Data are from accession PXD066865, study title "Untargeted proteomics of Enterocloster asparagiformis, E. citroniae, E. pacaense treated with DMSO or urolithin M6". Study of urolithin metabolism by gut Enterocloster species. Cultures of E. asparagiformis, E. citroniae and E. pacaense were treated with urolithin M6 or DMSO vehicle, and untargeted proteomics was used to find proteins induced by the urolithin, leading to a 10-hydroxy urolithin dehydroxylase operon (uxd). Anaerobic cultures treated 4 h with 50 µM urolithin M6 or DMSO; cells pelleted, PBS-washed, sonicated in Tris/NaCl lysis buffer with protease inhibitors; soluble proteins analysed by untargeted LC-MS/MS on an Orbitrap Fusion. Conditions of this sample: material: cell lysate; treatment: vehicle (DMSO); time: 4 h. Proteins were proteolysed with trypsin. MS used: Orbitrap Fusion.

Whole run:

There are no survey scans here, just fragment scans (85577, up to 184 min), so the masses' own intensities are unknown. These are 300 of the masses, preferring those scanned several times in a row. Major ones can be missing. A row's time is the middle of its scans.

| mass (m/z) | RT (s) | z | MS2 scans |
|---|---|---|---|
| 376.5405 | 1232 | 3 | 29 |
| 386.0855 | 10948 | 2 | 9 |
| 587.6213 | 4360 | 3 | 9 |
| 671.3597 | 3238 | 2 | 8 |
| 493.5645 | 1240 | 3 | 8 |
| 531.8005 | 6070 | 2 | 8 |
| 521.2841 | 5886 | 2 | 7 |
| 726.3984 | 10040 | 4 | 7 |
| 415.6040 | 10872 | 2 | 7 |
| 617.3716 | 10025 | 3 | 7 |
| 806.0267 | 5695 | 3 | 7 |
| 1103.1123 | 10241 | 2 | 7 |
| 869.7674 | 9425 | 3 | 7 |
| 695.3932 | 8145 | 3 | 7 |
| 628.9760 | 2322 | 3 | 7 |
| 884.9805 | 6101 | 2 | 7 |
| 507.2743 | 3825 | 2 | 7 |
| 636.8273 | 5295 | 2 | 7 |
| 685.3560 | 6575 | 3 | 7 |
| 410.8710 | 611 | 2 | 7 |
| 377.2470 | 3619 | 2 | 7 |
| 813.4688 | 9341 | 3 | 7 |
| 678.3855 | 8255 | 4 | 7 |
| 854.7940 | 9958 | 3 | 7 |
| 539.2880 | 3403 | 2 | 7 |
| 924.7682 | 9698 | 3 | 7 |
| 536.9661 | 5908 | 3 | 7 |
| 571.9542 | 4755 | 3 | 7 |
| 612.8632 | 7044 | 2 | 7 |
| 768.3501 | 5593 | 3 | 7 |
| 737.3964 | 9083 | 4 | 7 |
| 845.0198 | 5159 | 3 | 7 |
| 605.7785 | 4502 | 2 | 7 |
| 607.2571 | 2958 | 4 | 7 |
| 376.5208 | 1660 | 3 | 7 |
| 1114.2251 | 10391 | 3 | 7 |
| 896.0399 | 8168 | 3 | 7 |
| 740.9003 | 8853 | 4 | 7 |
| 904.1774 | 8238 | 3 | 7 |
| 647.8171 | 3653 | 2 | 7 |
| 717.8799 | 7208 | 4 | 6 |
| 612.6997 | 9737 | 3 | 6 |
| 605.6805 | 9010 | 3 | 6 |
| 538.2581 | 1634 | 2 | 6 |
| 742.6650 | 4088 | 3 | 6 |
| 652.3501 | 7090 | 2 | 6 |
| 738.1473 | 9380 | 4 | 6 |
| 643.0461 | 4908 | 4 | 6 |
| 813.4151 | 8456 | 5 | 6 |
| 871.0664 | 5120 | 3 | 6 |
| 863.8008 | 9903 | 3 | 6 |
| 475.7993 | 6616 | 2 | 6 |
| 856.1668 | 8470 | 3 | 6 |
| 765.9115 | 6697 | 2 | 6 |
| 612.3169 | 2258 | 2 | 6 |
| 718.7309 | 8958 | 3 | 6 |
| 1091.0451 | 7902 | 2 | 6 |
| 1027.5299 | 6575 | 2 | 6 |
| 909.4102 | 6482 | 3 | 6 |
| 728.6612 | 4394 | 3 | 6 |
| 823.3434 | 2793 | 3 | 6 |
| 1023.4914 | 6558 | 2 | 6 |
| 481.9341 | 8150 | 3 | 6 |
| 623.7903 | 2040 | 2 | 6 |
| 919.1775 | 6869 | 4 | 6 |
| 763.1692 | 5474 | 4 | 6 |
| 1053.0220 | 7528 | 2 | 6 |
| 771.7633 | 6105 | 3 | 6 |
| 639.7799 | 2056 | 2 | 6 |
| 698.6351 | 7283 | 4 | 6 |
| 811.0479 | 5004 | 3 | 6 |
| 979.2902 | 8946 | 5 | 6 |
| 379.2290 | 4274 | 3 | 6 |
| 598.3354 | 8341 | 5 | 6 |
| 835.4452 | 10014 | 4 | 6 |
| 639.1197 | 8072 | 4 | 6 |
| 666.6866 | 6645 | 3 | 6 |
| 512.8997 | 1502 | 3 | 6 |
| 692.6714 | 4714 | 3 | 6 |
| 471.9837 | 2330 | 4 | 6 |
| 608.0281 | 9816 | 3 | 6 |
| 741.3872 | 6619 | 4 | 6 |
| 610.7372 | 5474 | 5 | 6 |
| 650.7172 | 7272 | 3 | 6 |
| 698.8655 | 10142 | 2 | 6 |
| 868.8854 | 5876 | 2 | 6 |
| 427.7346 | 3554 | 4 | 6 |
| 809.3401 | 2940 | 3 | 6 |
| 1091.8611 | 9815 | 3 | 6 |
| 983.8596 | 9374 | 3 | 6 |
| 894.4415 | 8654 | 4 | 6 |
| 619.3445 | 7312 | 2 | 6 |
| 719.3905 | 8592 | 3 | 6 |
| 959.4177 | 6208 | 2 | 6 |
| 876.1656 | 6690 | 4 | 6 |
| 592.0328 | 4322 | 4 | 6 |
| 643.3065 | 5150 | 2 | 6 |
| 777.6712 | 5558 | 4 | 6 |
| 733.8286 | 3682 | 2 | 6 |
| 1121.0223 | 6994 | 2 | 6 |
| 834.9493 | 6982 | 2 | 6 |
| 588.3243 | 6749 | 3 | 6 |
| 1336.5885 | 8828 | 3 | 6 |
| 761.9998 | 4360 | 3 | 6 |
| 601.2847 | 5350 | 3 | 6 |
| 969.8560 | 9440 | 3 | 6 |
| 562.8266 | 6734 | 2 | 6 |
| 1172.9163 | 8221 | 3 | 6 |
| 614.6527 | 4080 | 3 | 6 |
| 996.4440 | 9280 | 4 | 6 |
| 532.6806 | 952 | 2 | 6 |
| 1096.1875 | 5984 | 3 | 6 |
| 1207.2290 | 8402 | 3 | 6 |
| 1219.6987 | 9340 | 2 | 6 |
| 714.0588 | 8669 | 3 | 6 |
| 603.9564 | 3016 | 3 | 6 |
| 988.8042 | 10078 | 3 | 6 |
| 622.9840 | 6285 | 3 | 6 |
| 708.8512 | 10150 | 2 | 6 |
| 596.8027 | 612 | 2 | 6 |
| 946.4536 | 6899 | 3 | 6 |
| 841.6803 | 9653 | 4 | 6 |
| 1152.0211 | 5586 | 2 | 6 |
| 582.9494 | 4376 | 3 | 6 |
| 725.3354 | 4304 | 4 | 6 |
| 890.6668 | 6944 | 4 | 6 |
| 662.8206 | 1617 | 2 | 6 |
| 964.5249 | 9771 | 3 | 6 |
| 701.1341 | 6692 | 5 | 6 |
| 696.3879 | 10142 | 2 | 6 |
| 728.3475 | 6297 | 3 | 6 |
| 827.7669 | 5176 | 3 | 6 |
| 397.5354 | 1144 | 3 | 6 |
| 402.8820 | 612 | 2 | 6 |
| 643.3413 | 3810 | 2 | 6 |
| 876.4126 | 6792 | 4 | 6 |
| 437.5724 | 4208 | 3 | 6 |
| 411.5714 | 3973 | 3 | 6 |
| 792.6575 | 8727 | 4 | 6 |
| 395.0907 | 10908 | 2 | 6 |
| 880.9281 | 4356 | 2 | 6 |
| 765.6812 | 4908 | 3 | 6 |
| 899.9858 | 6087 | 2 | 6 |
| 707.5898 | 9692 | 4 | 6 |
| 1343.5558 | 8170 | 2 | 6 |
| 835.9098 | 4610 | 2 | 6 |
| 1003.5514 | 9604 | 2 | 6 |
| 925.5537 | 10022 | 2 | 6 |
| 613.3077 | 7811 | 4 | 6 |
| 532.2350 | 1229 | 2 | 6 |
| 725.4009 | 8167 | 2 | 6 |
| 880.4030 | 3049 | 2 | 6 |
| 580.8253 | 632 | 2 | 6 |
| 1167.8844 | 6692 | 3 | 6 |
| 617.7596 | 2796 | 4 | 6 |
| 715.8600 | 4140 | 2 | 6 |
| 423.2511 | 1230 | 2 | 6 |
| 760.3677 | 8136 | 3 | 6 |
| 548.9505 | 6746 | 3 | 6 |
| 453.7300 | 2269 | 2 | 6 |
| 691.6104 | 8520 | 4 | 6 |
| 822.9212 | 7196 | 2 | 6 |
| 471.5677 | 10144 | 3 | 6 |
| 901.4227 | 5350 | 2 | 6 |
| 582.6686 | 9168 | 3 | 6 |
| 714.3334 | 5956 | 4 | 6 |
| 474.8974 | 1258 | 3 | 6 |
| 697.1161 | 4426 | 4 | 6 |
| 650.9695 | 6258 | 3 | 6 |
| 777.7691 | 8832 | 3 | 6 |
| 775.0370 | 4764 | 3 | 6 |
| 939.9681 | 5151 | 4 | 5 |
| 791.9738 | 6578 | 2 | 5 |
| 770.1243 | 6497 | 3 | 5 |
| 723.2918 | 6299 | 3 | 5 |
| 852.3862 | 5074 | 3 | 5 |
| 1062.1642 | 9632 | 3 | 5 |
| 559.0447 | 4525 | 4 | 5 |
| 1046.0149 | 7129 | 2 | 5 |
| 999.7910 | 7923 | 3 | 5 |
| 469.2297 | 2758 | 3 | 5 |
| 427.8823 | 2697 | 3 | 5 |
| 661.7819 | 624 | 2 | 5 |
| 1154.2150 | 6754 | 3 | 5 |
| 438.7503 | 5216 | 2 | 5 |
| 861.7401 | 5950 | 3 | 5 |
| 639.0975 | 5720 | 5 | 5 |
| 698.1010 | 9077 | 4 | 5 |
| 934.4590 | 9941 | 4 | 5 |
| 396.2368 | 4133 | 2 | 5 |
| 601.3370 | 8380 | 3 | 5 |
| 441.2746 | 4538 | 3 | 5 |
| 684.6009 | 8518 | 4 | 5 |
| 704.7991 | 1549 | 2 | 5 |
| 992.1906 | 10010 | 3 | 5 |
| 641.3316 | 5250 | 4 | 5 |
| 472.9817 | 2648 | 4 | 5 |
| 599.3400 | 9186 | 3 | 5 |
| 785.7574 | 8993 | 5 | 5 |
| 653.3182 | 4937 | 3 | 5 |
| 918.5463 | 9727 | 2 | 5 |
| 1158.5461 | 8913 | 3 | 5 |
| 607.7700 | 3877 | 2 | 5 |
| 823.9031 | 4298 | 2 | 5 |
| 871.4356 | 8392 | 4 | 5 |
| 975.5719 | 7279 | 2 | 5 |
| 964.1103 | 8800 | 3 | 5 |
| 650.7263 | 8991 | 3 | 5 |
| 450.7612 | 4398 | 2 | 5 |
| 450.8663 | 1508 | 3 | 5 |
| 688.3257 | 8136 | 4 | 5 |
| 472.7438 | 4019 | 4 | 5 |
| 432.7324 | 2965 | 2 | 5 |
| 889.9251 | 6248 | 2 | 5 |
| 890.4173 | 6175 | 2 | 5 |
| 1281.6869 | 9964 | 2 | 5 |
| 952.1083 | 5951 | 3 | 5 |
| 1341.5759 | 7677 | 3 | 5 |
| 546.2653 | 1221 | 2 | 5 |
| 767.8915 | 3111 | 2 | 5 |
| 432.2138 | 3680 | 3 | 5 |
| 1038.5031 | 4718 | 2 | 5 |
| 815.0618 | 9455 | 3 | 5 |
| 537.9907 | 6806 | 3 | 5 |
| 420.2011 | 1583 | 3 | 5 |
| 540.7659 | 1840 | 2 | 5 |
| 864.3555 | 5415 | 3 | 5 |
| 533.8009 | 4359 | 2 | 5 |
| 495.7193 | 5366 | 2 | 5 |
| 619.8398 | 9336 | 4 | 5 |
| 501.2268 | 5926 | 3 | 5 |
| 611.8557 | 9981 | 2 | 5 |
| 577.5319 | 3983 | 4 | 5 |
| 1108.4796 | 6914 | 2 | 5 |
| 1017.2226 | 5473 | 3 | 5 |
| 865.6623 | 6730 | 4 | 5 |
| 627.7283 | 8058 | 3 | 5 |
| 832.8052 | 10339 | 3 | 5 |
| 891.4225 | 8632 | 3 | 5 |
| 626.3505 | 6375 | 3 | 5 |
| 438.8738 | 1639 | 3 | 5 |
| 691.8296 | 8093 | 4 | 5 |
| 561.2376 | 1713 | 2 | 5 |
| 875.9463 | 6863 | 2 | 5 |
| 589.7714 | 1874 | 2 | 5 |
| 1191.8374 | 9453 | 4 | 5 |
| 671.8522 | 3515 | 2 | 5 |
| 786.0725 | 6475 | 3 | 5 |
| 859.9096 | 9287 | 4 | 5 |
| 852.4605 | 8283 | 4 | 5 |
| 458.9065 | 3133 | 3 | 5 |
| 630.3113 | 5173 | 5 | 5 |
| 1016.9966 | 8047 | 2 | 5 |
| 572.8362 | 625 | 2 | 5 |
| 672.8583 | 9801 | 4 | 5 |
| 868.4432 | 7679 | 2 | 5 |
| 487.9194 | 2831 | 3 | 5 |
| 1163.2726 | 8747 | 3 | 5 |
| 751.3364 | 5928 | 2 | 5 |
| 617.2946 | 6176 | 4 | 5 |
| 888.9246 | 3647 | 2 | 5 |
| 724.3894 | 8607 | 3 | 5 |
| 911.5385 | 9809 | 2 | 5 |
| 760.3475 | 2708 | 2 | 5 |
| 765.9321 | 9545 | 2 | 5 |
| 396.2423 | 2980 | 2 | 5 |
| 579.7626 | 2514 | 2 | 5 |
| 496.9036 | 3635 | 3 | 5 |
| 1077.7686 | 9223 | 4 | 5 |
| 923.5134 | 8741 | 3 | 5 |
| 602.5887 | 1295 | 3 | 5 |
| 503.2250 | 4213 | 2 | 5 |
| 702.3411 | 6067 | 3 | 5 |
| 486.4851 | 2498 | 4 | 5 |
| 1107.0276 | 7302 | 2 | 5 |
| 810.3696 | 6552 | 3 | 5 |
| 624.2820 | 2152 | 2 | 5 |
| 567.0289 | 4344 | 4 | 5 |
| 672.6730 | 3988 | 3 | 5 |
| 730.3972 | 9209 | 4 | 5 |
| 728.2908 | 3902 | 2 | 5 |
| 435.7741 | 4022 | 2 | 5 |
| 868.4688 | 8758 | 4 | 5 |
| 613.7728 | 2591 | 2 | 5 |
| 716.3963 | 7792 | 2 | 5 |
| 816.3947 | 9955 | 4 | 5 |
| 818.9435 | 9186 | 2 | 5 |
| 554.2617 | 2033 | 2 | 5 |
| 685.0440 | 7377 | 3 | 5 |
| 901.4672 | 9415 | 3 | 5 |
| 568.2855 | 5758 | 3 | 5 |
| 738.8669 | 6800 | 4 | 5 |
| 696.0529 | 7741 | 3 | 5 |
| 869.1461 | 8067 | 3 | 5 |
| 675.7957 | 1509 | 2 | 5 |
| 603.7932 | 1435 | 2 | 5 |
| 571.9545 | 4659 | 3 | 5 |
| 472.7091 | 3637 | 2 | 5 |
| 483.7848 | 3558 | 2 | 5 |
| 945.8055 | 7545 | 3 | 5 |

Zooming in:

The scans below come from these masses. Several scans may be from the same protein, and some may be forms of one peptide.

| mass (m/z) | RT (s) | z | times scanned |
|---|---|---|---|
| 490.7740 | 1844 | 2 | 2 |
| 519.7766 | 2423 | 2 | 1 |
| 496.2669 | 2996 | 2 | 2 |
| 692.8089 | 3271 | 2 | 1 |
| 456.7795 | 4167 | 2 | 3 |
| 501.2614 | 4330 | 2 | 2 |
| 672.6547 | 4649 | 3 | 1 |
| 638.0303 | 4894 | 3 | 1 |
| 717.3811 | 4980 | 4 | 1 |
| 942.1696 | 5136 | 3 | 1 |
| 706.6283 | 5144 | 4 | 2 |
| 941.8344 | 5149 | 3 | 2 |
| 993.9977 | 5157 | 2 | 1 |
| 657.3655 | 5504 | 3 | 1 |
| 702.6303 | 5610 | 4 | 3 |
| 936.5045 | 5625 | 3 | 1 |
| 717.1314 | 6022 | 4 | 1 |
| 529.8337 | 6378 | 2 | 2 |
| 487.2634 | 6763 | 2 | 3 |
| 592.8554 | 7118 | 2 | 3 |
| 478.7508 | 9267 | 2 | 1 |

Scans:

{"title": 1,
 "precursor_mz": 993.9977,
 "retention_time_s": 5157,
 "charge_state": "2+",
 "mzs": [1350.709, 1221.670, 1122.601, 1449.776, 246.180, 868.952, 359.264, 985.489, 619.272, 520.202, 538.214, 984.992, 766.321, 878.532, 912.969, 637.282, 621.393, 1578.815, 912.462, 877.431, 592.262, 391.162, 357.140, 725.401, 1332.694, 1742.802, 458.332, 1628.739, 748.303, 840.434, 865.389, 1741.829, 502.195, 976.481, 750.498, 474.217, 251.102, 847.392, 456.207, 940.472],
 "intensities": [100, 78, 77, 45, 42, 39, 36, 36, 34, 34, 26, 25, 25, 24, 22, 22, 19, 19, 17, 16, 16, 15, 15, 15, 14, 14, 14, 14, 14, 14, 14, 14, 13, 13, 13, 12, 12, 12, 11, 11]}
Best match: YSGTEVEVEDEKYVIVK [very strong, 99%]
From: Co-chaperonin GroES (groES, A0ABV1DBJ6, Enterocloster hominis)
Peak labels: 1350.71 y11 | 1221.67 y10 | 1122.60 y9 | 1449.78 y12 | 246.18 y2 | 868.95 y15 2+ | 359.26 y3 | 985.49 p-NH3 2+ | 619.27 b6-H2O | 520.20 b5-H2O | 538.21 b5 | 984.99 p-H2O 2+ | 766.32 b7 | 878.53 y7 | 912.97 y16 2+ 13C | 637.28 b6 | 621.39 y5 | 1578.82 y13 | 912.46 y16 2+ | 391.16 b4-H2O | 725.40 y12 2+ | 1332.69 y11-H2O | 458.33 y4 | 1628.74 b14 | 748.30 b7-H2O | 840.43 y14 2+ | 865.39 b8 | 1741.83 b15 | 251.10 b2 | 847.39 b8-H2O

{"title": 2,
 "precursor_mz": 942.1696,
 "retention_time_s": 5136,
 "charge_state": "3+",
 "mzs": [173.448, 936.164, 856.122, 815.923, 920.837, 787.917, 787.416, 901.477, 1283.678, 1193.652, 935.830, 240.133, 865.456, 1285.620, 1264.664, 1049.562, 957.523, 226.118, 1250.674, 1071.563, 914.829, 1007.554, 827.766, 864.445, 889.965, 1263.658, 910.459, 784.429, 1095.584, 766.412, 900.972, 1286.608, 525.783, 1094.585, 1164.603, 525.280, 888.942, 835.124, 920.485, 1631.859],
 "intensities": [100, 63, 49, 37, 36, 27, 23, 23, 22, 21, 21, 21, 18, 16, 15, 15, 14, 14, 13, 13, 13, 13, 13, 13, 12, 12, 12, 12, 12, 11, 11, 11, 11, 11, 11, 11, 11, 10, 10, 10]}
Best match: EKPQQAEVIAVGPGGVVDGKEITM[Oxidation]QVK at M+1 [strong, 90%]
From: Co-chaperonin GroES (groES, A0ABV1DBJ6, Enterocloster hominis)
Peak labels: 936.16 p-NH3 3+ | 856.12 y25 3+ | 815.92 y16 2+ | 787.92 y15 2+ 13C | 787.42 y15 2+ | 901.48 y18 2+ 13C | 1283.68 y25 2+ | 1193.65 b11 | 935.83 p-H2O 3+ | 240.13 b2-H2O | 865.46 y17 2+ | 1264.66 y11 13C | 1049.56 y9 | 957.52 y19 2+ | 226.12 internal PQ | 1250.67 b12 | 1071.56 y21 2+ | 864.45 y7 | 1263.66 y11 | 910.46 b8 | 1095.58 b10 13C | 900.97 y18 2+ | 525.78 y9 2+ 13C | 1094.59 b10 | 1164.60 y10 | 525.28 y9 2+

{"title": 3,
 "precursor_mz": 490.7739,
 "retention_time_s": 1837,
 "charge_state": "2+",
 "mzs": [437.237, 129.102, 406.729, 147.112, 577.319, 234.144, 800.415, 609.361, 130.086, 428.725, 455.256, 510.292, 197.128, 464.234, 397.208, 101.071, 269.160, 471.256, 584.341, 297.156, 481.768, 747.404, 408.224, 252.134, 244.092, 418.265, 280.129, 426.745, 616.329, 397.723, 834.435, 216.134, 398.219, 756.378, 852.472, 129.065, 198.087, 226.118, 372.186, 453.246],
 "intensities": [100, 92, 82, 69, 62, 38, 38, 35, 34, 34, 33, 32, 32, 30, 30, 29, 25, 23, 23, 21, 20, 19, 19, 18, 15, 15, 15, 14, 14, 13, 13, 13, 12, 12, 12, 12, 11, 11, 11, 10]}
Best match: AGDKVIYSK [very strong, 99%]
From: Co-chaperonin GroES (groES, A0ABV1DBJ6, Enterocloster hominis)
Peak labels: 129.10 y1-H2O | 147.11 y1 | 234.14 y2 | 609.36 y5 | 130.09 y1-NH3 | 455.26 y8 2+ | 510.29 y4 | 397.21 y3 | 101.07 a2 | 471.26 b5 | 584.34 b6 | 481.77 p-H2O 2+ | 747.40 b7 | 244.09 b3 | 426.75 y7 2+ | 834.44 b8 | 216.13 y2-H2O | 129.07 b2 | 372.19 b4 | 453.25 b5-H2O

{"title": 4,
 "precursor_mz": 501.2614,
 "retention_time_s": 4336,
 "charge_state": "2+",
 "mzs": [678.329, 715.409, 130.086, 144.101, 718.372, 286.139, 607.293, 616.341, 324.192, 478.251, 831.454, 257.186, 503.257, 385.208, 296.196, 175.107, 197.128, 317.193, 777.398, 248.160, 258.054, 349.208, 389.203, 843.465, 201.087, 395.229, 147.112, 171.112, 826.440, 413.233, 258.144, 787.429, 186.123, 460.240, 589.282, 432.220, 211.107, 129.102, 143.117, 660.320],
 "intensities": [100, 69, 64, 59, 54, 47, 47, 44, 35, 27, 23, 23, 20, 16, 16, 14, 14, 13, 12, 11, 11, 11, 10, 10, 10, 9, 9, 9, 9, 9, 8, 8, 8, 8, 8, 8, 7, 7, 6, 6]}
Best match: [Gln->pyro-Glu]-QLVAEETTK [very strong, 99%]
From: Co-chaperonin GroES (groES, A0ABV1DBJ6, Enterocloster hominis)
Peak labels: 678.33 y6 | 130.09 y1-NH3 | 607.29 y5 | 324.19 b3 | 478.25 y4 | 296.20 a3 | 197.13 a2 | 777.40 y7 | 248.16 y2 | 349.21 y3 | 389.20 y7 2+ | 201.09 internal AE | 395.23 b4 | 147.11 y1 | 171.11 internal VA | 460.24 y4-H2O | 589.28 y5-H2O | 129.10 y1-H2O | 143.12 internal VA-CO | 660.32 y6-H2O

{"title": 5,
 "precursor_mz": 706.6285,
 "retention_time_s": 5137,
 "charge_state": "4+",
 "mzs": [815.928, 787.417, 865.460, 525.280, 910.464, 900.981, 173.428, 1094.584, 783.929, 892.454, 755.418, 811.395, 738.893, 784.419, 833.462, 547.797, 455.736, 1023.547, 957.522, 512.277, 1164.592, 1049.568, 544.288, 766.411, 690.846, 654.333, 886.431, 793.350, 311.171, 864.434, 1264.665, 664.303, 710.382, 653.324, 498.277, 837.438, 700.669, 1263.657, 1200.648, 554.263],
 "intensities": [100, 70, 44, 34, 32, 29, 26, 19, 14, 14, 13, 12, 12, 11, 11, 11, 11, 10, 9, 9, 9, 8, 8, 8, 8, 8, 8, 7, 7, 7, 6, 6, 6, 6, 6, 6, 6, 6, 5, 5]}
Best match: EKPQQAEVIAVGPGGVVDGKEITM[Oxidation]QVK [strong, 90%]
From: Co-chaperonin GroES (groES, A0ABV1DBJ6, Enterocloster hominis)
Peak labels: 815.93 y16 2+ | 787.42 y15 2+ | 865.46 y17 2+ | 910.46 b8 | 900.98 y18 2+ | 1094.58 b10 | 783.93 y16-CH4SO 2+ | 892.45 b8-H2O | 755.42 y15-CH4SO 2+ | 811.40 b7 | 738.89 y14 2+ | 833.46 y17-CH4SO 2+ | 547.80 b10 2+ | 455.74 b8 2+ | 1023.55 b9 | 957.52 y19 2+ | 512.28 b9 2+ | 1164.59 y10 | 1049.57 y9 | 544.29 y16 3+ | 311.17 internal VGPG | 1264.67 y11 13C | 710.38 y13 2+ | 653.32 internal PQQAEV | 1263.66 y11

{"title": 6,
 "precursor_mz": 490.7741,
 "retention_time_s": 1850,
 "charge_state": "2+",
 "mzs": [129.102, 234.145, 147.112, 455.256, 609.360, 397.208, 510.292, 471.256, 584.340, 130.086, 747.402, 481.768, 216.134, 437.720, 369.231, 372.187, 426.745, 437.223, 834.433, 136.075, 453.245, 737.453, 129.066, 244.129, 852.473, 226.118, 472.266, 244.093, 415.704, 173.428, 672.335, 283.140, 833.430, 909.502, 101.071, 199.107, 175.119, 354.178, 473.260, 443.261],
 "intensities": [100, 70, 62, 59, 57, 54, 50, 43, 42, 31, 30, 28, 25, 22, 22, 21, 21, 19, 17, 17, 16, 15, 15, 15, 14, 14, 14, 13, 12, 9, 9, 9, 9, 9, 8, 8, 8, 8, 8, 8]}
Same precursor as scan 3 and at about the same time. Shared peaks include that scan's b8, y1, y2, y3, y4, y5, y7 2+ and y8 2+.
Best match: AGDKVIYSK [very strong, 99%]
From: Co-chaperonin GroES (groES, A0ABV1DBJ6, Enterocloster hominis)
Peak labels: 129.10 y1-H2O | 234.15 y2 | 147.11 y1 | 455.26 y8 2+ | 609.36 y5 | 397.21 y3 | 510.29 y4 | 471.26 b5 | 584.34 b6 | 130.09 y1-NH3 | 747.40 b7 | 481.77 p-H2O 2+ | 216.13 y2-H2O | 369.23 y6 2+ | 372.19 b4 | 426.75 y7 2+ | 834.43 b8 | 136.08 immonium Y | 453.25 b5-H2O | 737.45 y6 | 129.07 b2 | 244.13 internal DK | 244.09 b3 | 909.50 y8 | 101.07 a2 | 354.18 b4-H2O | 443.26 a5

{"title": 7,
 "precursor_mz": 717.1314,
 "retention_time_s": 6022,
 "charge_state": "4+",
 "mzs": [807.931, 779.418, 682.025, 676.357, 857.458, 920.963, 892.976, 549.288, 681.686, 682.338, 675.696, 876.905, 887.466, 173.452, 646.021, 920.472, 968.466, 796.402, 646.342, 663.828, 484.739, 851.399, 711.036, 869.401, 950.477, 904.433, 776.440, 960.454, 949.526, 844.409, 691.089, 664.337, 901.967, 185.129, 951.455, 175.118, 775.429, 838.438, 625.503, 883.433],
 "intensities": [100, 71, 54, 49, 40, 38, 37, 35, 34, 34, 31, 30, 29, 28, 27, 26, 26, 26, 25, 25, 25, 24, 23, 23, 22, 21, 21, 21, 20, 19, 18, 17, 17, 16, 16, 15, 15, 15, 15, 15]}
Best match: EK[Carboxymethyl]PQQAEVIAVGPGGVVDGKEITMQVK [very weak, 35%]
From: Co-chaperonin GroES (groES, A0ABV1DBJ6, Enterocloster hominis), if the peptide is right
Peak labels: 807.93 y16 2+ | 779.42 y15 2+ | 857.46 y17 2+ | 892.98 y18 2+ | 968.47 b8 | 484.74 b8 2+ | 851.40 b7-H2O | 869.40 b7 | 949.53 y19 2+

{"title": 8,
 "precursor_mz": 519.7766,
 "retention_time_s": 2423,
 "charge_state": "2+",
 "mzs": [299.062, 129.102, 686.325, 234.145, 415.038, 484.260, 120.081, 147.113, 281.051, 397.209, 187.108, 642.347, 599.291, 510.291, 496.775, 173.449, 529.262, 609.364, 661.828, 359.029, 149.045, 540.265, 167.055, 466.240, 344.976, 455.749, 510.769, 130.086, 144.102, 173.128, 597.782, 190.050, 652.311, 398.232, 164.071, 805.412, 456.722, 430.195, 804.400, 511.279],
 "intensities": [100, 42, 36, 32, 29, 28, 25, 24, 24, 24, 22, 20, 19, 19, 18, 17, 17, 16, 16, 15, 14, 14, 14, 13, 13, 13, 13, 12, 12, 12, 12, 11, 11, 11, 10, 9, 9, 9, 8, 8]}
Compared with scan 6, the neutral mass is about 58.01 Da heavier. Shared peaks include scan 6's y1, y2, y3, y4 and y5. Moved by the same mass, divided by the ion's charge: scan 6's b4 to 430.20, b5 to 529.26, b6 to 642.35, b7 to 805.41, y6 2+ to 398.23.
Best match: AGDK[Carboxymethyl]VIYSK [moderate, 75%]
From: Co-chaperonin GroES (groES, A0ABV1DBJ6, Enterocloster hominis), if the peptide is right
Peak labels: 129.10 y1-H2O | 234.15 y2 | 484.26 y8 2+ | 147.11 y1 | 397.21 y3 | 642.35 b6 | 510.29 y4 | 529.26 b5 | 609.36 y5 | 455.75 y7 2+ | 510.77 p-H2O 2+ | 130.09 y1-NH3 | 398.23 y6 2+ | 805.41 b7 | 430.20 b4

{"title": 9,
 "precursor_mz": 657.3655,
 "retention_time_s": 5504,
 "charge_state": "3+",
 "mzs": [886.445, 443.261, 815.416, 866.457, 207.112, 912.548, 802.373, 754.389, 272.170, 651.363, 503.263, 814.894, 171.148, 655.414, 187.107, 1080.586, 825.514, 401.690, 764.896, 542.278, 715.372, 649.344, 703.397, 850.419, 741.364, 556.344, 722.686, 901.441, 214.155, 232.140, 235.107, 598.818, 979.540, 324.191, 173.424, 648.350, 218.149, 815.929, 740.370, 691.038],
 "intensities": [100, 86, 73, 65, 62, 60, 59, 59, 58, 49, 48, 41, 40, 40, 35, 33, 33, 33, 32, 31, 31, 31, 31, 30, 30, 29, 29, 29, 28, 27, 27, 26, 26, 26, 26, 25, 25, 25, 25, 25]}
Best match: QLVAEETTK[Carboxymethyl]SGIVLPGAAK [very weak, 35%]
From: Co-chaperonin GroES (groES, A0ABV1DBJ6, Enterocloster hominis), if the peptide is right
Peak labels: 443.26 y5 | 912.55 y10 | 651.36 p-H2O 3+ | 655.41 y7 | 825.51 y9 | 556.34 y6 | 214.16 a2 | 324.19 b3-NH3 | 218.15 y2

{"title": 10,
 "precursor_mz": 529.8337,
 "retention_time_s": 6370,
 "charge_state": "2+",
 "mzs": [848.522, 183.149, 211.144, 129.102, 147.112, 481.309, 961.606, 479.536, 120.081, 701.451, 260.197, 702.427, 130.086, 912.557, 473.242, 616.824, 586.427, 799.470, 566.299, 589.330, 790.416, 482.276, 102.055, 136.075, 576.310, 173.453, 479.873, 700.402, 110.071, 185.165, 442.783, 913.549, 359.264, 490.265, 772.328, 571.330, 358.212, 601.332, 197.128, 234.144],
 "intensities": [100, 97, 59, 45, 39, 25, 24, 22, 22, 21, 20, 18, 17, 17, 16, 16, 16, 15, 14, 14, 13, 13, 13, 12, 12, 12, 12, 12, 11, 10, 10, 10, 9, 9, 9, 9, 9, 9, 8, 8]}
Best match: PLFDKVVLK [very strong, 99%]
From: Co-chaperonin GroES (groES, A0ABV1DBJ6, Enterocloster hominis)
Peak labels: 848.52 y7 | 183.15 a2 | 211.14 b2 | 129.10 y1-H2O | 147.11 y1 | 481.31 y8 2+ | 961.61 y8 | 120.08 immonium F | 701.45 y6 | 260.20 y2 | 130.09 y1-NH3 | 912.56 b8 | 473.24 b4 | 586.43 y5 | 799.47 b7 | 700.40 b6 | 359.26 y3 | 490.27 internal FDKV | 358.21 b3 | 601.33 b5

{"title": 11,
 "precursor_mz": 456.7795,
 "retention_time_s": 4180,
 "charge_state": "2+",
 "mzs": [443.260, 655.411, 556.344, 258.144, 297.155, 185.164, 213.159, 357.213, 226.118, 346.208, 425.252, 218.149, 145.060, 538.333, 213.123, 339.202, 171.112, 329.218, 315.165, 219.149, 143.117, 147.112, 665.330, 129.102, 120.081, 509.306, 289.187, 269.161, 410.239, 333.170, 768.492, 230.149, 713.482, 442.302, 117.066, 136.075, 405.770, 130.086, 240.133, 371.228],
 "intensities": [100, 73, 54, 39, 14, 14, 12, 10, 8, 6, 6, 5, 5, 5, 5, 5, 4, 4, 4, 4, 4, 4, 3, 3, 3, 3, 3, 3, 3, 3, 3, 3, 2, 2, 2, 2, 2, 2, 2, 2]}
Best match: SGIVLPGAAK [very strong, 99%]
From: Co-chaperonin GroES (groES, A0ABV1DBJ6, Enterocloster hominis)
Peak labels: 443.26 y5 | 655.41 y7 | 556.34 y6 | 258.14 b3 | 297.16 internal PGAA | 185.16 internal IV-CO | 213.16 internal IV | 357.21 b4 | 226.12 internal PGA | 346.21 y4 | 218.15 y2 | 145.06 b2 | 339.20 b4-H2O | 171.11 internal GI | 329.22 a4 | 143.12 internal GI-CO | 147.11 y1 | 129.10 y1-H2O | 289.19 y3 | 768.49 y8 | 230.15 a3 | 117.07 a2 | 130.09 y1-NH3 | 240.13 b3-H2O

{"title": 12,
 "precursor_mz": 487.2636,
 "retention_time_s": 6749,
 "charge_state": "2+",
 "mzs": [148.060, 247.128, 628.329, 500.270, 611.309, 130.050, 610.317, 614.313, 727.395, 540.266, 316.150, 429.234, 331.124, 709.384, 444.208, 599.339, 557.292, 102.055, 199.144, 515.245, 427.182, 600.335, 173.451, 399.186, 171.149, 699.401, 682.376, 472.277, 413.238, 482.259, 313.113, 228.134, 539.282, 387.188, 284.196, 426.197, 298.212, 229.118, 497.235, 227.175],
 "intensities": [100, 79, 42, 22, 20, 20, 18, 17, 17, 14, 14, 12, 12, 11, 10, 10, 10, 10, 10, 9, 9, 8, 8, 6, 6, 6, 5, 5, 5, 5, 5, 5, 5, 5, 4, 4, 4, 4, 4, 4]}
Best match: QSDILAVVE [very strong, 99%]
From: Co-chaperonin GroES (groES, A0ABV1DBJ6, Enterocloster hominis)
Peak labels: 148.06 y1 | 247.13 y2 | 628.33 b6 | 130.05 y1-H2O | 610.32 b6-H2O | 727.40 b7 | 540.27 b5-NH3 | 316.15 internal SDI | 429.23 internal SDIL | 331.12 b3 | 709.38 b7-H2O | 444.21 b4 | 557.29 b5 | 102.06 immonium E | 199.14 internal VV | 427.18 b4-NH3 | 600.34 a6 | 171.15 internal VV-CO | 699.40 a7 | 413.24 internal DILA | 313.11 b3-H2O | 539.28 b5-H2O | 284.20 internal LAV | 426.20 b4-H2O | 298.21 internal ILA | 229.12 y2-H2O | 227.18 internal IL

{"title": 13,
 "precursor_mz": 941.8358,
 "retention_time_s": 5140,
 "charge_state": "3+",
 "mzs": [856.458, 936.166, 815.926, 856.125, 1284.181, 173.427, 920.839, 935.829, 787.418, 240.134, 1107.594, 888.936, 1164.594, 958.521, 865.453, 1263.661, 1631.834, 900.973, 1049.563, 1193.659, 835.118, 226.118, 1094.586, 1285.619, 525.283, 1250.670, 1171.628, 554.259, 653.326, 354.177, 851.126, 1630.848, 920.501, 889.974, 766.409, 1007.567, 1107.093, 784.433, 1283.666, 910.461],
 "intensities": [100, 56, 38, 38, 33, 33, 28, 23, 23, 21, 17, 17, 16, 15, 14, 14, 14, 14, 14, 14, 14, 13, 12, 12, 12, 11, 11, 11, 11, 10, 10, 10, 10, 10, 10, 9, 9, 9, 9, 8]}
Same neutral mass as scan 5, in a different charge state and at about the same time. Shared peaks include that scan's b10, y9, y10, y11, y15 2+, y16 2+, y17 2+ and y18 2+.
Best match: EKPQQAEVIAVGPGGVVDGKEITM[Oxidation]QVK [strong, 90%]
From: Co-chaperonin GroES (groES, A0ABV1DBJ6, Enterocloster hominis)
Peak labels: 856.46 y17-H2O 2+ | 936.17 p-NH3 3+ | 815.93 y16 2+ | 856.13 y25 3+ | 920.84 p-CH4SO 3+ 13C | 935.83 p-H2O 3+ | 787.42 y15 2+ | 240.13 b2-H2O | 1107.59 y22 2+ 13C | 1164.59 y10 | 865.45 y17 2+ | 1263.66 y11 | 900.97 y18 2+ | 1049.56 y9 | 1193.66 b11 | 226.12 internal PQ | 1094.59 b10 | 525.28 y9 2+ | 1250.67 b12 | 554.26 internal PQQAE | 653.33 internal PQQAEV | 354.18 internal PQQ | 1630.85 y16 | 920.50 p-CH4SO 3+ | 1107.09 y22 2+ | 1283.67 y25 2+ | 910.46 b8

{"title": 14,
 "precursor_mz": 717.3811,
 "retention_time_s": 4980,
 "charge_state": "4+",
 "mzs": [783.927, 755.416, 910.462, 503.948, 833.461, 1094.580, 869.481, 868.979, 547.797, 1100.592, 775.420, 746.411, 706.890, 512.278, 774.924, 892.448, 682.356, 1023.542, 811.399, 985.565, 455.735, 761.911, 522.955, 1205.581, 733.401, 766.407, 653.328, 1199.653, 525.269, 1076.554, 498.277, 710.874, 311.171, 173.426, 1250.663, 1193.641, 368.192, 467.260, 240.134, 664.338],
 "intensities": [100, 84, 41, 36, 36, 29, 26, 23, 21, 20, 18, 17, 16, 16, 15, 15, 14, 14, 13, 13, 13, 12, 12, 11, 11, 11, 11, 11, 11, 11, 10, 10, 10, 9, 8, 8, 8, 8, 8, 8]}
Best match: EKPQQAEVIAVGPGGVVDGK[Carbamyl]EITM[Oxidation]QVK [very weak, 30%]; else EKPQQAEVIAVGPGGVVDGKEITM[Oxidation]QVK[Carbamyl] [very weak, 5%]
The doubt is over which residue is modified.
From: Co-chaperonin GroES (groES, A0ABV1DBJ6, Enterocloster hominis), if the peptide is right
Peak labels (first sequence): 910.46 b8 | 1094.58 b10 | 547.80 b10 2+ | 512.28 b9 2+ | 892.45 b8-H2O | 682.36 b6 | 1023.54 b9 | 811.40 b7 | 455.74 b8 2+ | 653.33 internal PQQAEV | 525.27 internal PGGVVD | 1076.55 b10-H2O | 311.17 internal VGPG | 1250.66 b12 | 1193.64 b11 | 240.13 b2-H2O | 664.34 b6-H2O

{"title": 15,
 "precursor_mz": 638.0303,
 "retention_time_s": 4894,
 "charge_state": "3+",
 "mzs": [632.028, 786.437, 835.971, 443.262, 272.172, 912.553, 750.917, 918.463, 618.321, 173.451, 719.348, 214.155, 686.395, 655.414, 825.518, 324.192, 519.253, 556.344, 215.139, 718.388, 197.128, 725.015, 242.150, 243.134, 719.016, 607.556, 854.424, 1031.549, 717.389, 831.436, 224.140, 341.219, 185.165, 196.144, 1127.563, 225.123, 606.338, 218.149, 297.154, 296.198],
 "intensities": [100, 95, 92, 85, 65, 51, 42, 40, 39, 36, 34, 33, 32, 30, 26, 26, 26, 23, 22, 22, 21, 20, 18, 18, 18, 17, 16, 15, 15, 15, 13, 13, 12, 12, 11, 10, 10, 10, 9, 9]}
Compared with scan 11, this peptide measures about 999.52 Da heavier. Recurring here: that scan's y2, y5, y6 and y7.
Best match: QLVAEETTKSGIVLPGAAK [very strong, 99%]
From: Co-chaperonin GroES (groES, A0ABV1DBJ6, Enterocloster hominis)
Peak labels: 632.03 p-H2O 3+ | 786.44 y16 2+ | 835.97 y17 2+ | 443.26 y5 | 912.55 y10 | 750.92 y15 2+ | 214.16 a2 | 686.40 y14 2+ | 655.41 y7 | 825.52 y9 | 324.19 b3-NH3 | 556.34 y6 | 242.15 b2 | 854.42 b8-H2O | 224.14 b2-H2O | 341.22 b3 | 1127.56 b11-NH3 | 225.12 b2-NH3 | 218.15 y2 | 297.15 internal PGAA

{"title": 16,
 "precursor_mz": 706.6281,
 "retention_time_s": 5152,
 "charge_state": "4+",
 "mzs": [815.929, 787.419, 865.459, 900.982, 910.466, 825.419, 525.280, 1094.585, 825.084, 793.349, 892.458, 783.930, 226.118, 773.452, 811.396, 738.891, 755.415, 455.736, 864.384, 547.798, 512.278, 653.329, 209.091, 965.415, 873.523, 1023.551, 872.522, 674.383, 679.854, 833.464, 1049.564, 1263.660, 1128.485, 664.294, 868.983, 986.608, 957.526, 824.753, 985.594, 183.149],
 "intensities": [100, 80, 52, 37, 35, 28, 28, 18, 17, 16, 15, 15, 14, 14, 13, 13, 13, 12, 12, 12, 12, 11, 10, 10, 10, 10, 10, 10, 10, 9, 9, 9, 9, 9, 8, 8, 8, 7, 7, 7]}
Same precursor as scan 5 and at about the same time. The peaks in common include scan 5's y9, y11, y14 2+, y15 2+, y16 2+, y17 2+, y18 2+ and y19 2+.
Best match: EKPQQAEVIAVGPGGVVDGKEITM[Oxidation]QVK [strong, 90%]
From: Co-chaperonin GroES (groES, A0ABV1DBJ6, Enterocloster hominis)
Peak labels: 815.93 y16 2+ | 787.42 y15 2+ | 865.46 y17 2+ | 900.98 y18 2+ | 910.47 b8 | 1094.59 b10 | 892.46 b8-H2O | 783.93 y16-CH4SO 2+ | 226.12 internal PQ | 811.40 b7 | 738.89 y14 2+ | 755.42 y15-CH4SO 2+ | 455.74 b8 2+ | 547.80 b10 2+ | 512.28 b9 2+ | 653.33 internal PQQAEV | 1023.55 b9 | 833.46 y17-CH4SO 2+ | 1049.56 y9 | 1263.66 y11 | 868.98 y18-CH4SO 2+ | 957.53 y19 2+

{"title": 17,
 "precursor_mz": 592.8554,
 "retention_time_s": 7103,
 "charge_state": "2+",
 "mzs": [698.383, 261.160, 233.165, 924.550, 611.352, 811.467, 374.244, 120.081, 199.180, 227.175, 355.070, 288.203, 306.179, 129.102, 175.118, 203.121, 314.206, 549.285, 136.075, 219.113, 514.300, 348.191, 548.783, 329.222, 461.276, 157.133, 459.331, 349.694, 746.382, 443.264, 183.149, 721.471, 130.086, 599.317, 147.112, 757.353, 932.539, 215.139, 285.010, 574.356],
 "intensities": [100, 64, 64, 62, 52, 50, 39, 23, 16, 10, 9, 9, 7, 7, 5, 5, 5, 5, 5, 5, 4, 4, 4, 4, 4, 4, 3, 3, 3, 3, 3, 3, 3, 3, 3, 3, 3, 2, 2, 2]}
Best match: FILISPPELR [very strong, 99%]
From: Aspartate carbamoyltransferase (pyrB, A0ABV1DF15, Enterocloster hominis)
Peak labels: 698.38 y6 | 261.16 b2 | 233.17 a2 | 924.55 y8 | 611.35 y5 | 811.47 y7 | 374.24 b3 | 120.08 immonium F | 199.18 internal IL-CO | 227.18 internal IL | 288.20 y2 | 306.18 y5 2+ | 175.12 y1 | 314.21 internal LIS | 514.30 y4 | 349.69 y6 2+ | 574.36 b5

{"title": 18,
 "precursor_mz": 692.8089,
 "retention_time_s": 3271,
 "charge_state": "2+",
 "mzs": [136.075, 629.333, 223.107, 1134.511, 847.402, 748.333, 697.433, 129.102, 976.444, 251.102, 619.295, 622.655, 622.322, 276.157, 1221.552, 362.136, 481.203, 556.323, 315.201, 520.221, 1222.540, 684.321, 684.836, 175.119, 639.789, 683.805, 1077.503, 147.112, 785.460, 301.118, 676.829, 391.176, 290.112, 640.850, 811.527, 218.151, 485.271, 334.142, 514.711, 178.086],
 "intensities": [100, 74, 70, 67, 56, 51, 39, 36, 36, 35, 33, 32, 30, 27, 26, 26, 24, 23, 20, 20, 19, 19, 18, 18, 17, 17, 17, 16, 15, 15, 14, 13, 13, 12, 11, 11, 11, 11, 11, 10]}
Against scan 1, this peptide measures about 602.38 Da lighter. Recurring here: that scan's b2. Moved by the same mass: that scan's y7 to 276.16 (y2 here), y9 to 520.22 (y4 here), y10 to 619.30 (y5 here), y11 to 748.33 (y6 here), y12 to 847.40 (y7 here).
Best match: YSGTEVEVEDEK [strong, 95%]
From: Co-chaperonin GroES (groES, A0ABV1DBJ6, Enterocloster hominis)
Peak labels: 136.08 immonium Y | 223.11 a2 | 1134.51 y10 | 847.40 y7 | 748.33 y6 | 129.10 y1-H2O | 976.44 y8 | 251.10 b2 | 619.30 y5 | 276.16 y2 | 1221.55 y11 | 520.22 y4 | 683.81 p-H2O 2+ | 1077.50 y9 | 147.11 y1 | 391.18 y3 | 290.11 b3-H2O

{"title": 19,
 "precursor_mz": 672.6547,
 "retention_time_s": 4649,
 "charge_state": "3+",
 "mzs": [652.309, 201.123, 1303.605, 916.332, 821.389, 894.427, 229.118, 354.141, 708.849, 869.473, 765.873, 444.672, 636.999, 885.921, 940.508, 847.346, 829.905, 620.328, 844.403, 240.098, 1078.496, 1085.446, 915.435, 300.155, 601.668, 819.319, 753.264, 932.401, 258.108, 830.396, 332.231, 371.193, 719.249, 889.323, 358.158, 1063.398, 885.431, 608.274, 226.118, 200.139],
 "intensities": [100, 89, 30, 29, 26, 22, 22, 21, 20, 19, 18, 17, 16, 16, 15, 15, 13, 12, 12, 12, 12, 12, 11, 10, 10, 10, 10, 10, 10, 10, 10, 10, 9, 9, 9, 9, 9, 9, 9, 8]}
Best match: DIEQNLPQYAHVC[+58.0055]DGKK [strong, 90%]
From: Aspartate carbamoyltransferase (pyrB, A0ABV1DF15, Enterocloster hominis)
Peak labels: 652.31 y11 2+ | 201.12 a2 | 1303.61 y11 | 821.39 y14-NH3 2+ | 894.43 y15 2+ | 229.12 b2 | 708.85 y12 2+ | 765.87 y13 2+ | 885.92 y15-NH3 2+ | 829.91 y14 2+ | 844.40 y7 | 240.10 internal EQ-H2O | 1078.50 y9 | 915.44 y8 | 258.11 internal EQ | 332.23 y3 | 371.19 internal IEQ | 358.16 b3 | 885.43 y15-H2O 2+ | 608.27 y5 | 226.12 internal PQ

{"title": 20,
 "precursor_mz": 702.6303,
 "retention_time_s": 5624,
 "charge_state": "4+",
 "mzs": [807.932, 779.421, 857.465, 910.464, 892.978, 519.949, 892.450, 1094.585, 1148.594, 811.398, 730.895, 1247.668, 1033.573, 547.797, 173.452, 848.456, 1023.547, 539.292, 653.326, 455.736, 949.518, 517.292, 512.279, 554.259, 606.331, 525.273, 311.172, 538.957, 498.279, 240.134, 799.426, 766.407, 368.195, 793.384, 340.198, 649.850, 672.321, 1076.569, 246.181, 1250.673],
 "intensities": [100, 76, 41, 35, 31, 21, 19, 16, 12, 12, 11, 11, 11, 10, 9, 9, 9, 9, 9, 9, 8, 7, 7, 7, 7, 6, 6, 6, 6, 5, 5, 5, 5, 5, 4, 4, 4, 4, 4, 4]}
Compared with scan 16, this peptide measures about 15.99 Da lighter. Recurring here: scan 16's b7, b8, b8 2+, b9, b9 2+, b10 and b10 2+. Shifted by that mass, divided by the ion's charge: that scan's y9 to 1033.57, y11 to 1247.67, y14 2+ to 730.90, y15 2+ to 779.42, y16 2+ to 807.93.
Best match: EKPQQAEVIAVGPGGVVDGKEITMQVK [very strong, 99%]
From: Co-chaperonin GroES (groES, A0ABV1DBJ6, Enterocloster hominis)
Peak labels: 807.93 y16 2+ | 779.42 y15 2+ | 857.47 y17 2+ | 910.46 b8 | 892.98 y18 2+ | 519.95 y15 3+ | 892.45 b8-H2O | 1094.59 b10 | 1148.59 y10 | 811.40 b7 | 730.90 y14 2+ | 1247.67 y11 | 1033.57 y9 | 547.80 b10 2+ | 848.46 y7 | 1023.55 b9 | 539.29 y16 3+ 13C | 653.33 internal PQQAEV | 455.74 b8 2+ | 949.52 y19 2+ | 517.29 y9 2+ | 512.28 b9 2+ | 554.26 internal PQQAE | 606.33 y5 | 311.17 internal VGPG | 538.96 y16 3+ | 240.13 b2-H2O | 793.38 b7-H2O | 1076.57 b10-H2O | 246.18 y2 | 1250.67 b12

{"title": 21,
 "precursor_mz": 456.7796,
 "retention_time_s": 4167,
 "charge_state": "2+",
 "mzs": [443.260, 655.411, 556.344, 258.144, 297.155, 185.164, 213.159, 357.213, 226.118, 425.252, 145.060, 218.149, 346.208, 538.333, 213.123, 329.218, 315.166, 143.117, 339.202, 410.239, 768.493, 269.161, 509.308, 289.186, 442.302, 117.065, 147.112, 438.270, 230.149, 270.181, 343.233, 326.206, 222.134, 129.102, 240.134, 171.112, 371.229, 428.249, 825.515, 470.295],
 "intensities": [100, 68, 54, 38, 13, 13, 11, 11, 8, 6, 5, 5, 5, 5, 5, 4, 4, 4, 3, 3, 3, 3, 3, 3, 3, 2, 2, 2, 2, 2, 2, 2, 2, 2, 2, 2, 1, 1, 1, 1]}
The same precursor as scan 11 and at about the same time. The peaks in common include that scan's y1, y2, y3, y4, y5, y6, y7 and y8.
Best match: SGIVLPGAAK [very strong, 99%]
From: Co-chaperonin GroES (groES, A0ABV1DBJ6, Enterocloster hominis)
Peak labels: 443.26 y5 | 655.41 y7 | 556.34 y6 | 258.14 b3 | 297.16 internal PGAA | 185.16 internal IV-CO | 213.16 internal IV | 357.21 b4 | 226.12 internal PGA | 145.06 b2 | 218.15 y2 | 346.21 y4 | 329.22 a4 | 143.12 internal GI-CO | 339.20 b4-H2O | 768.49 y8 | 289.19 y3 | 442.30 a5 | 117.07 a2 | 147.11 y1 | 230.15 a3 | 270.18 internal GIV | 222.13 y5 2+ | 129.10 y1-H2O | 240.13 b3-H2O | 171.11 internal GI | 825.52 y9 | 470.30 b5

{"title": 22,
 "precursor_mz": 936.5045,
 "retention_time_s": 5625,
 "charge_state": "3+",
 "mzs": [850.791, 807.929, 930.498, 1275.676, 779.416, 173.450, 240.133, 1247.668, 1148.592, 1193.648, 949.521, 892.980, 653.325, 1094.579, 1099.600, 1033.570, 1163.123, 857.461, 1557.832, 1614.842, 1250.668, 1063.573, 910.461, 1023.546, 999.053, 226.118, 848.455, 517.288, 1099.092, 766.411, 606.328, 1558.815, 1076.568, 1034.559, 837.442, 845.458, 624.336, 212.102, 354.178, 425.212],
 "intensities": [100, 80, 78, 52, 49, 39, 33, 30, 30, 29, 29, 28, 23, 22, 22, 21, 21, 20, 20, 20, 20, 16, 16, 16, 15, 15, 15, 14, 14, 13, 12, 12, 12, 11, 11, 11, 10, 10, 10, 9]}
The same neutral mass as scan 20, at another charge and at about the same time. Shared peaks include that scan's y9 2+, y10, y11, y15 2+, y16 2+, y17 2+, y18 2+ and y19 2+.
Best match: EKPQQAEVIAVGPGGVVDGKEITMQVK [very strong, 99%]
From: Co-chaperonin GroES (groES, A0ABV1DBJ6, Enterocloster hominis)
Peak labels: 850.79 y25 3+ | 807.93 y16 2+ | 930.50 p-H2O 3+ | 1275.68 y25 2+ | 779.42 y15 2+ | 240.13 b2-H2O | 1247.67 y11 | 1148.59 y10 | 1193.65 b11 | 949.52 y19 2+ | 892.98 y18 2+ | 653.33 internal PQQAEV | 1094.58 b10 | 1099.60 y22 2+ 13C | 1033.57 y9 | 1163.12 y23 2+ | 857.46 y17 2+ | 1557.83 y15 | 1614.84 y16 | 1250.67 b12 | 1063.57 y21 2+ | 910.46 b8 | 1023.55 b9 | 999.05 y20 2+ | 226.12 internal PQ | 848.46 y7 | 517.29 y9 2+ | 1099.09 y22 2+ | 606.33 y5 | 1076.57 b10-H2O | 624.34 y11 2+ | 212.10 internal GPG | 354.18 internal PQQ | 425.21 internal PQQA

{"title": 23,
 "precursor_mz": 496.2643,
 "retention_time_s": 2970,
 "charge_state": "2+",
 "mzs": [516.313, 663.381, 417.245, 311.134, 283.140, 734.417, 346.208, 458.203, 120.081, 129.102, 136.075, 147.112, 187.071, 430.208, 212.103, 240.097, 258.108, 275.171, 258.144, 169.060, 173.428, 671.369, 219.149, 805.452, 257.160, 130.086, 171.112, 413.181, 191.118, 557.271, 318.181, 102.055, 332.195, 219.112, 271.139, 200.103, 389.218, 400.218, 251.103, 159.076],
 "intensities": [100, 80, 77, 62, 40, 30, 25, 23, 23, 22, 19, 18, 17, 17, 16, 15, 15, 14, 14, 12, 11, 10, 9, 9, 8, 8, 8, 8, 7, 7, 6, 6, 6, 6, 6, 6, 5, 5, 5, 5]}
Best match: EGAAFVAAQK [very strong, 99%]
From: Aspartate carbamoyltransferase (pyrB, A0ABV1DF15, Enterocloster hominis)
Peak labels: 516.31 y5 | 663.38 y6 | 417.25 y4 | 311.13 b4-H2O | 734.42 y7 | 346.21 y3 | 458.20 b5-H2O | 120.08 immonium F | 129.10 y1-H2O | 147.11 y1 | 187.07 b2 | 240.10 b3-H2O | 258.11 b3 | 275.17 y2 | 258.14 y2-NH3 | 169.06 b2-H2O | 805.45 y8 | 257.16 y2-H2O | 130.09 y1-NH3 | 171.11 internal VA | 191.12 internal AF-CO | 557.27 b6-H2O | 318.18 internal AFV | 102.06 a1 | 332.20 y6 2+ | 219.11 internal AF | 271.14 internal AAQ | 200.10 internal AQ | 389.22 internal AAFV | 400.22 y4-NH3 | 159.08 a2

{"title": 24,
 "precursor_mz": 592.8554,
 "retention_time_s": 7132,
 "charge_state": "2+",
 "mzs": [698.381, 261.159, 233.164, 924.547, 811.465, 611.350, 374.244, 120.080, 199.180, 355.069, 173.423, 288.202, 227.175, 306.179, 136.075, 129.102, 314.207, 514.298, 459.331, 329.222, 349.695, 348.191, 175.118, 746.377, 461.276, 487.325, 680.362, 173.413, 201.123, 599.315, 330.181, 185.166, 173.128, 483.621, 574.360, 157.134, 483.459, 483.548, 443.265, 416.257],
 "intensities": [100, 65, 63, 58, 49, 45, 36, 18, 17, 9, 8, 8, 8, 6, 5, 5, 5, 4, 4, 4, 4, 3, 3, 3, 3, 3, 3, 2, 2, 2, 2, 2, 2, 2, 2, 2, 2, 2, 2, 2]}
Same precursor as scan 17 and at about the same time. The peaks in common include scan 17's y2, y4, y5, y5 2+, y6, y6 2+, y7 and y8.
Best match: FILISPPELR [very strong, 99%]
From: Aspartate carbamoyltransferase (pyrB, A0ABV1DF15, Enterocloster hominis)
Peak labels: 698.38 y6 | 261.16 b2 | 233.16 a2 | 924.55 y8 | 811.47 y7 | 611.35 y5 | 374.24 b3 | 120.08 immonium F | 199.18 internal IL-CO | 288.20 y2 | 227.18 internal IL | 306.18 y5 2+ | 314.21 internal LIS | 514.30 y4 | 459.33 a4 | 349.70 y6 2+ | 175.12 y1 | 487.33 b4 | 201.12 internal IS | 173.13 internal IS-CO | 574.36 b5

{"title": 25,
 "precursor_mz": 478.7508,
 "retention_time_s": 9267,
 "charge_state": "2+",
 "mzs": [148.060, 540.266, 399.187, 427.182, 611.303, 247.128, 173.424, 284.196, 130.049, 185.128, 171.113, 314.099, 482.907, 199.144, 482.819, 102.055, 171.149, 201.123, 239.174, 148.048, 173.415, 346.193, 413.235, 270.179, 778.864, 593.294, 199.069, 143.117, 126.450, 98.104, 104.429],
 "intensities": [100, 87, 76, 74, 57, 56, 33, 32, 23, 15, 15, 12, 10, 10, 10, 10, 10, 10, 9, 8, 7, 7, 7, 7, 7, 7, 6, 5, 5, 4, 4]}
Compared with scan 12, the neutral mass is about 17.03 Da lighter. Shared peaks include scan 12's y1 and y2. Moved by the same mass: that scan's b3 to 314.10, b4 to 427.18, b5 to 540.27, b6 to 611.30.
Best match: [Gln->pyro-Glu]-QSDILAVVE [very strong, 99%]
From: Co-chaperonin GroES (groES, A0ABV1DBJ6, Enterocloster hominis)
Peak labels: 148.06 y1 | 540.27 b5 | 399.19 a4 | 427.18 b4 | 611.30 b6 | 247.13 y2 | 284.20 internal LAV | 130.05 y1-H2O | 185.13 internal LA | 171.11 internal AV | 314.10 b3 | 199.14 internal VV | 102.06 immonium E | 171.15 internal VV-CO | 346.19 y3 | 270.18 internal AVV | 593.29 b6-H2O | 199.07 b2 | 143.12 internal AV-CO

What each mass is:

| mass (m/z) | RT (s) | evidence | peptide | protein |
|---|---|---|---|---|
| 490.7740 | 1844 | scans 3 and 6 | AGDKVIYSK | groES |
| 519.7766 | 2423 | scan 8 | AGDK[Carboxymethyl]VIYSK (uncertain) | groES, if the peptide is right |
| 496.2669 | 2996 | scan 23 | EGAAFVAAQK | pyrB |
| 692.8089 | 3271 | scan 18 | YSGTEVEVEDEK | groES |
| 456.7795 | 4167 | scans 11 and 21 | SGIVLPGAAK | groES |
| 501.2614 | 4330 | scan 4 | [Gln->pyro-Glu]-QLVAEETTK | groES |
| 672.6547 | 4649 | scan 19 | DIEQNLPQYAHVC[+58.0055]DGKK | pyrB |
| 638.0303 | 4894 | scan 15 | QLVAEETTKSGIVLPGAAK | groES |
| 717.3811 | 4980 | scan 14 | EKPQQAEVIAVGPGGVVDGK[Carbamyl]EITM[Oxidation]QVK (only a guess) | groES, if the peptide is right |
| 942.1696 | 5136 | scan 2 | EKPQQAEVIAVGPGGVVDGKEITM[Oxidation]QVK at M+1 | groES |
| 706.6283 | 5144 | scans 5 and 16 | EKPQQAEVIAVGPGGVVDGKEITM[Oxidation]QVK | groES |
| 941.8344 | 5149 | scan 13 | EKPQQAEVIAVGPGGVVDGKEITM[Oxidation]QVK | groES |
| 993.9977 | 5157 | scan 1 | YSGTEVEVEDEKYVIVK | groES |
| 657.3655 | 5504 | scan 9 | QLVAEETTK[Carboxymethyl]SGIVLPGAAK (only a guess) | groES, if the peptide is right |
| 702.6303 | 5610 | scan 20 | EKPQQAEVIAVGPGGVVDGKEITMQVK | groES |
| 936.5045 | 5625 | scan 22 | EKPQQAEVIAVGPGGVVDGKEITMQVK | groES |
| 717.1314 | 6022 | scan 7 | EK[Carboxymethyl]PQQAEVIAVGPGGVVDGKEITMQVK (only a guess) | groES, if the peptide is right |
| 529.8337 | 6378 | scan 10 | PLFDKVVLK | groES |
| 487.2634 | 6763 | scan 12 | QSDILAVVE | groES |
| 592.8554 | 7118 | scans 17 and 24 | FILISPPELR | pyrB |
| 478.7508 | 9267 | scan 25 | [Gln->pyro-Glu]-QSDILAVVE | groES |

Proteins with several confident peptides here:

- Scans 1, 2, 3, 4, 5, 6, 10, 11, 12, 13, 15, 16, 18, 20, 21, 22 and 25: 9 peptides of Co-chaperonin GroES (groES, A0ABV1DBJ6, Enterocloster hominis). These scans cover residues 5-94 of its 94 residues. Scans 7, 8, 9 and 14 may belong here too.
- Scans 17, 19, 23 and 24: 3 peptides of Aspartate carbamoyltransferase (pyrB, A0ABV1DF15, Enterocloster hominis). These scans cover residues 24-40, 105-114 and 179-188 of its 307 residues.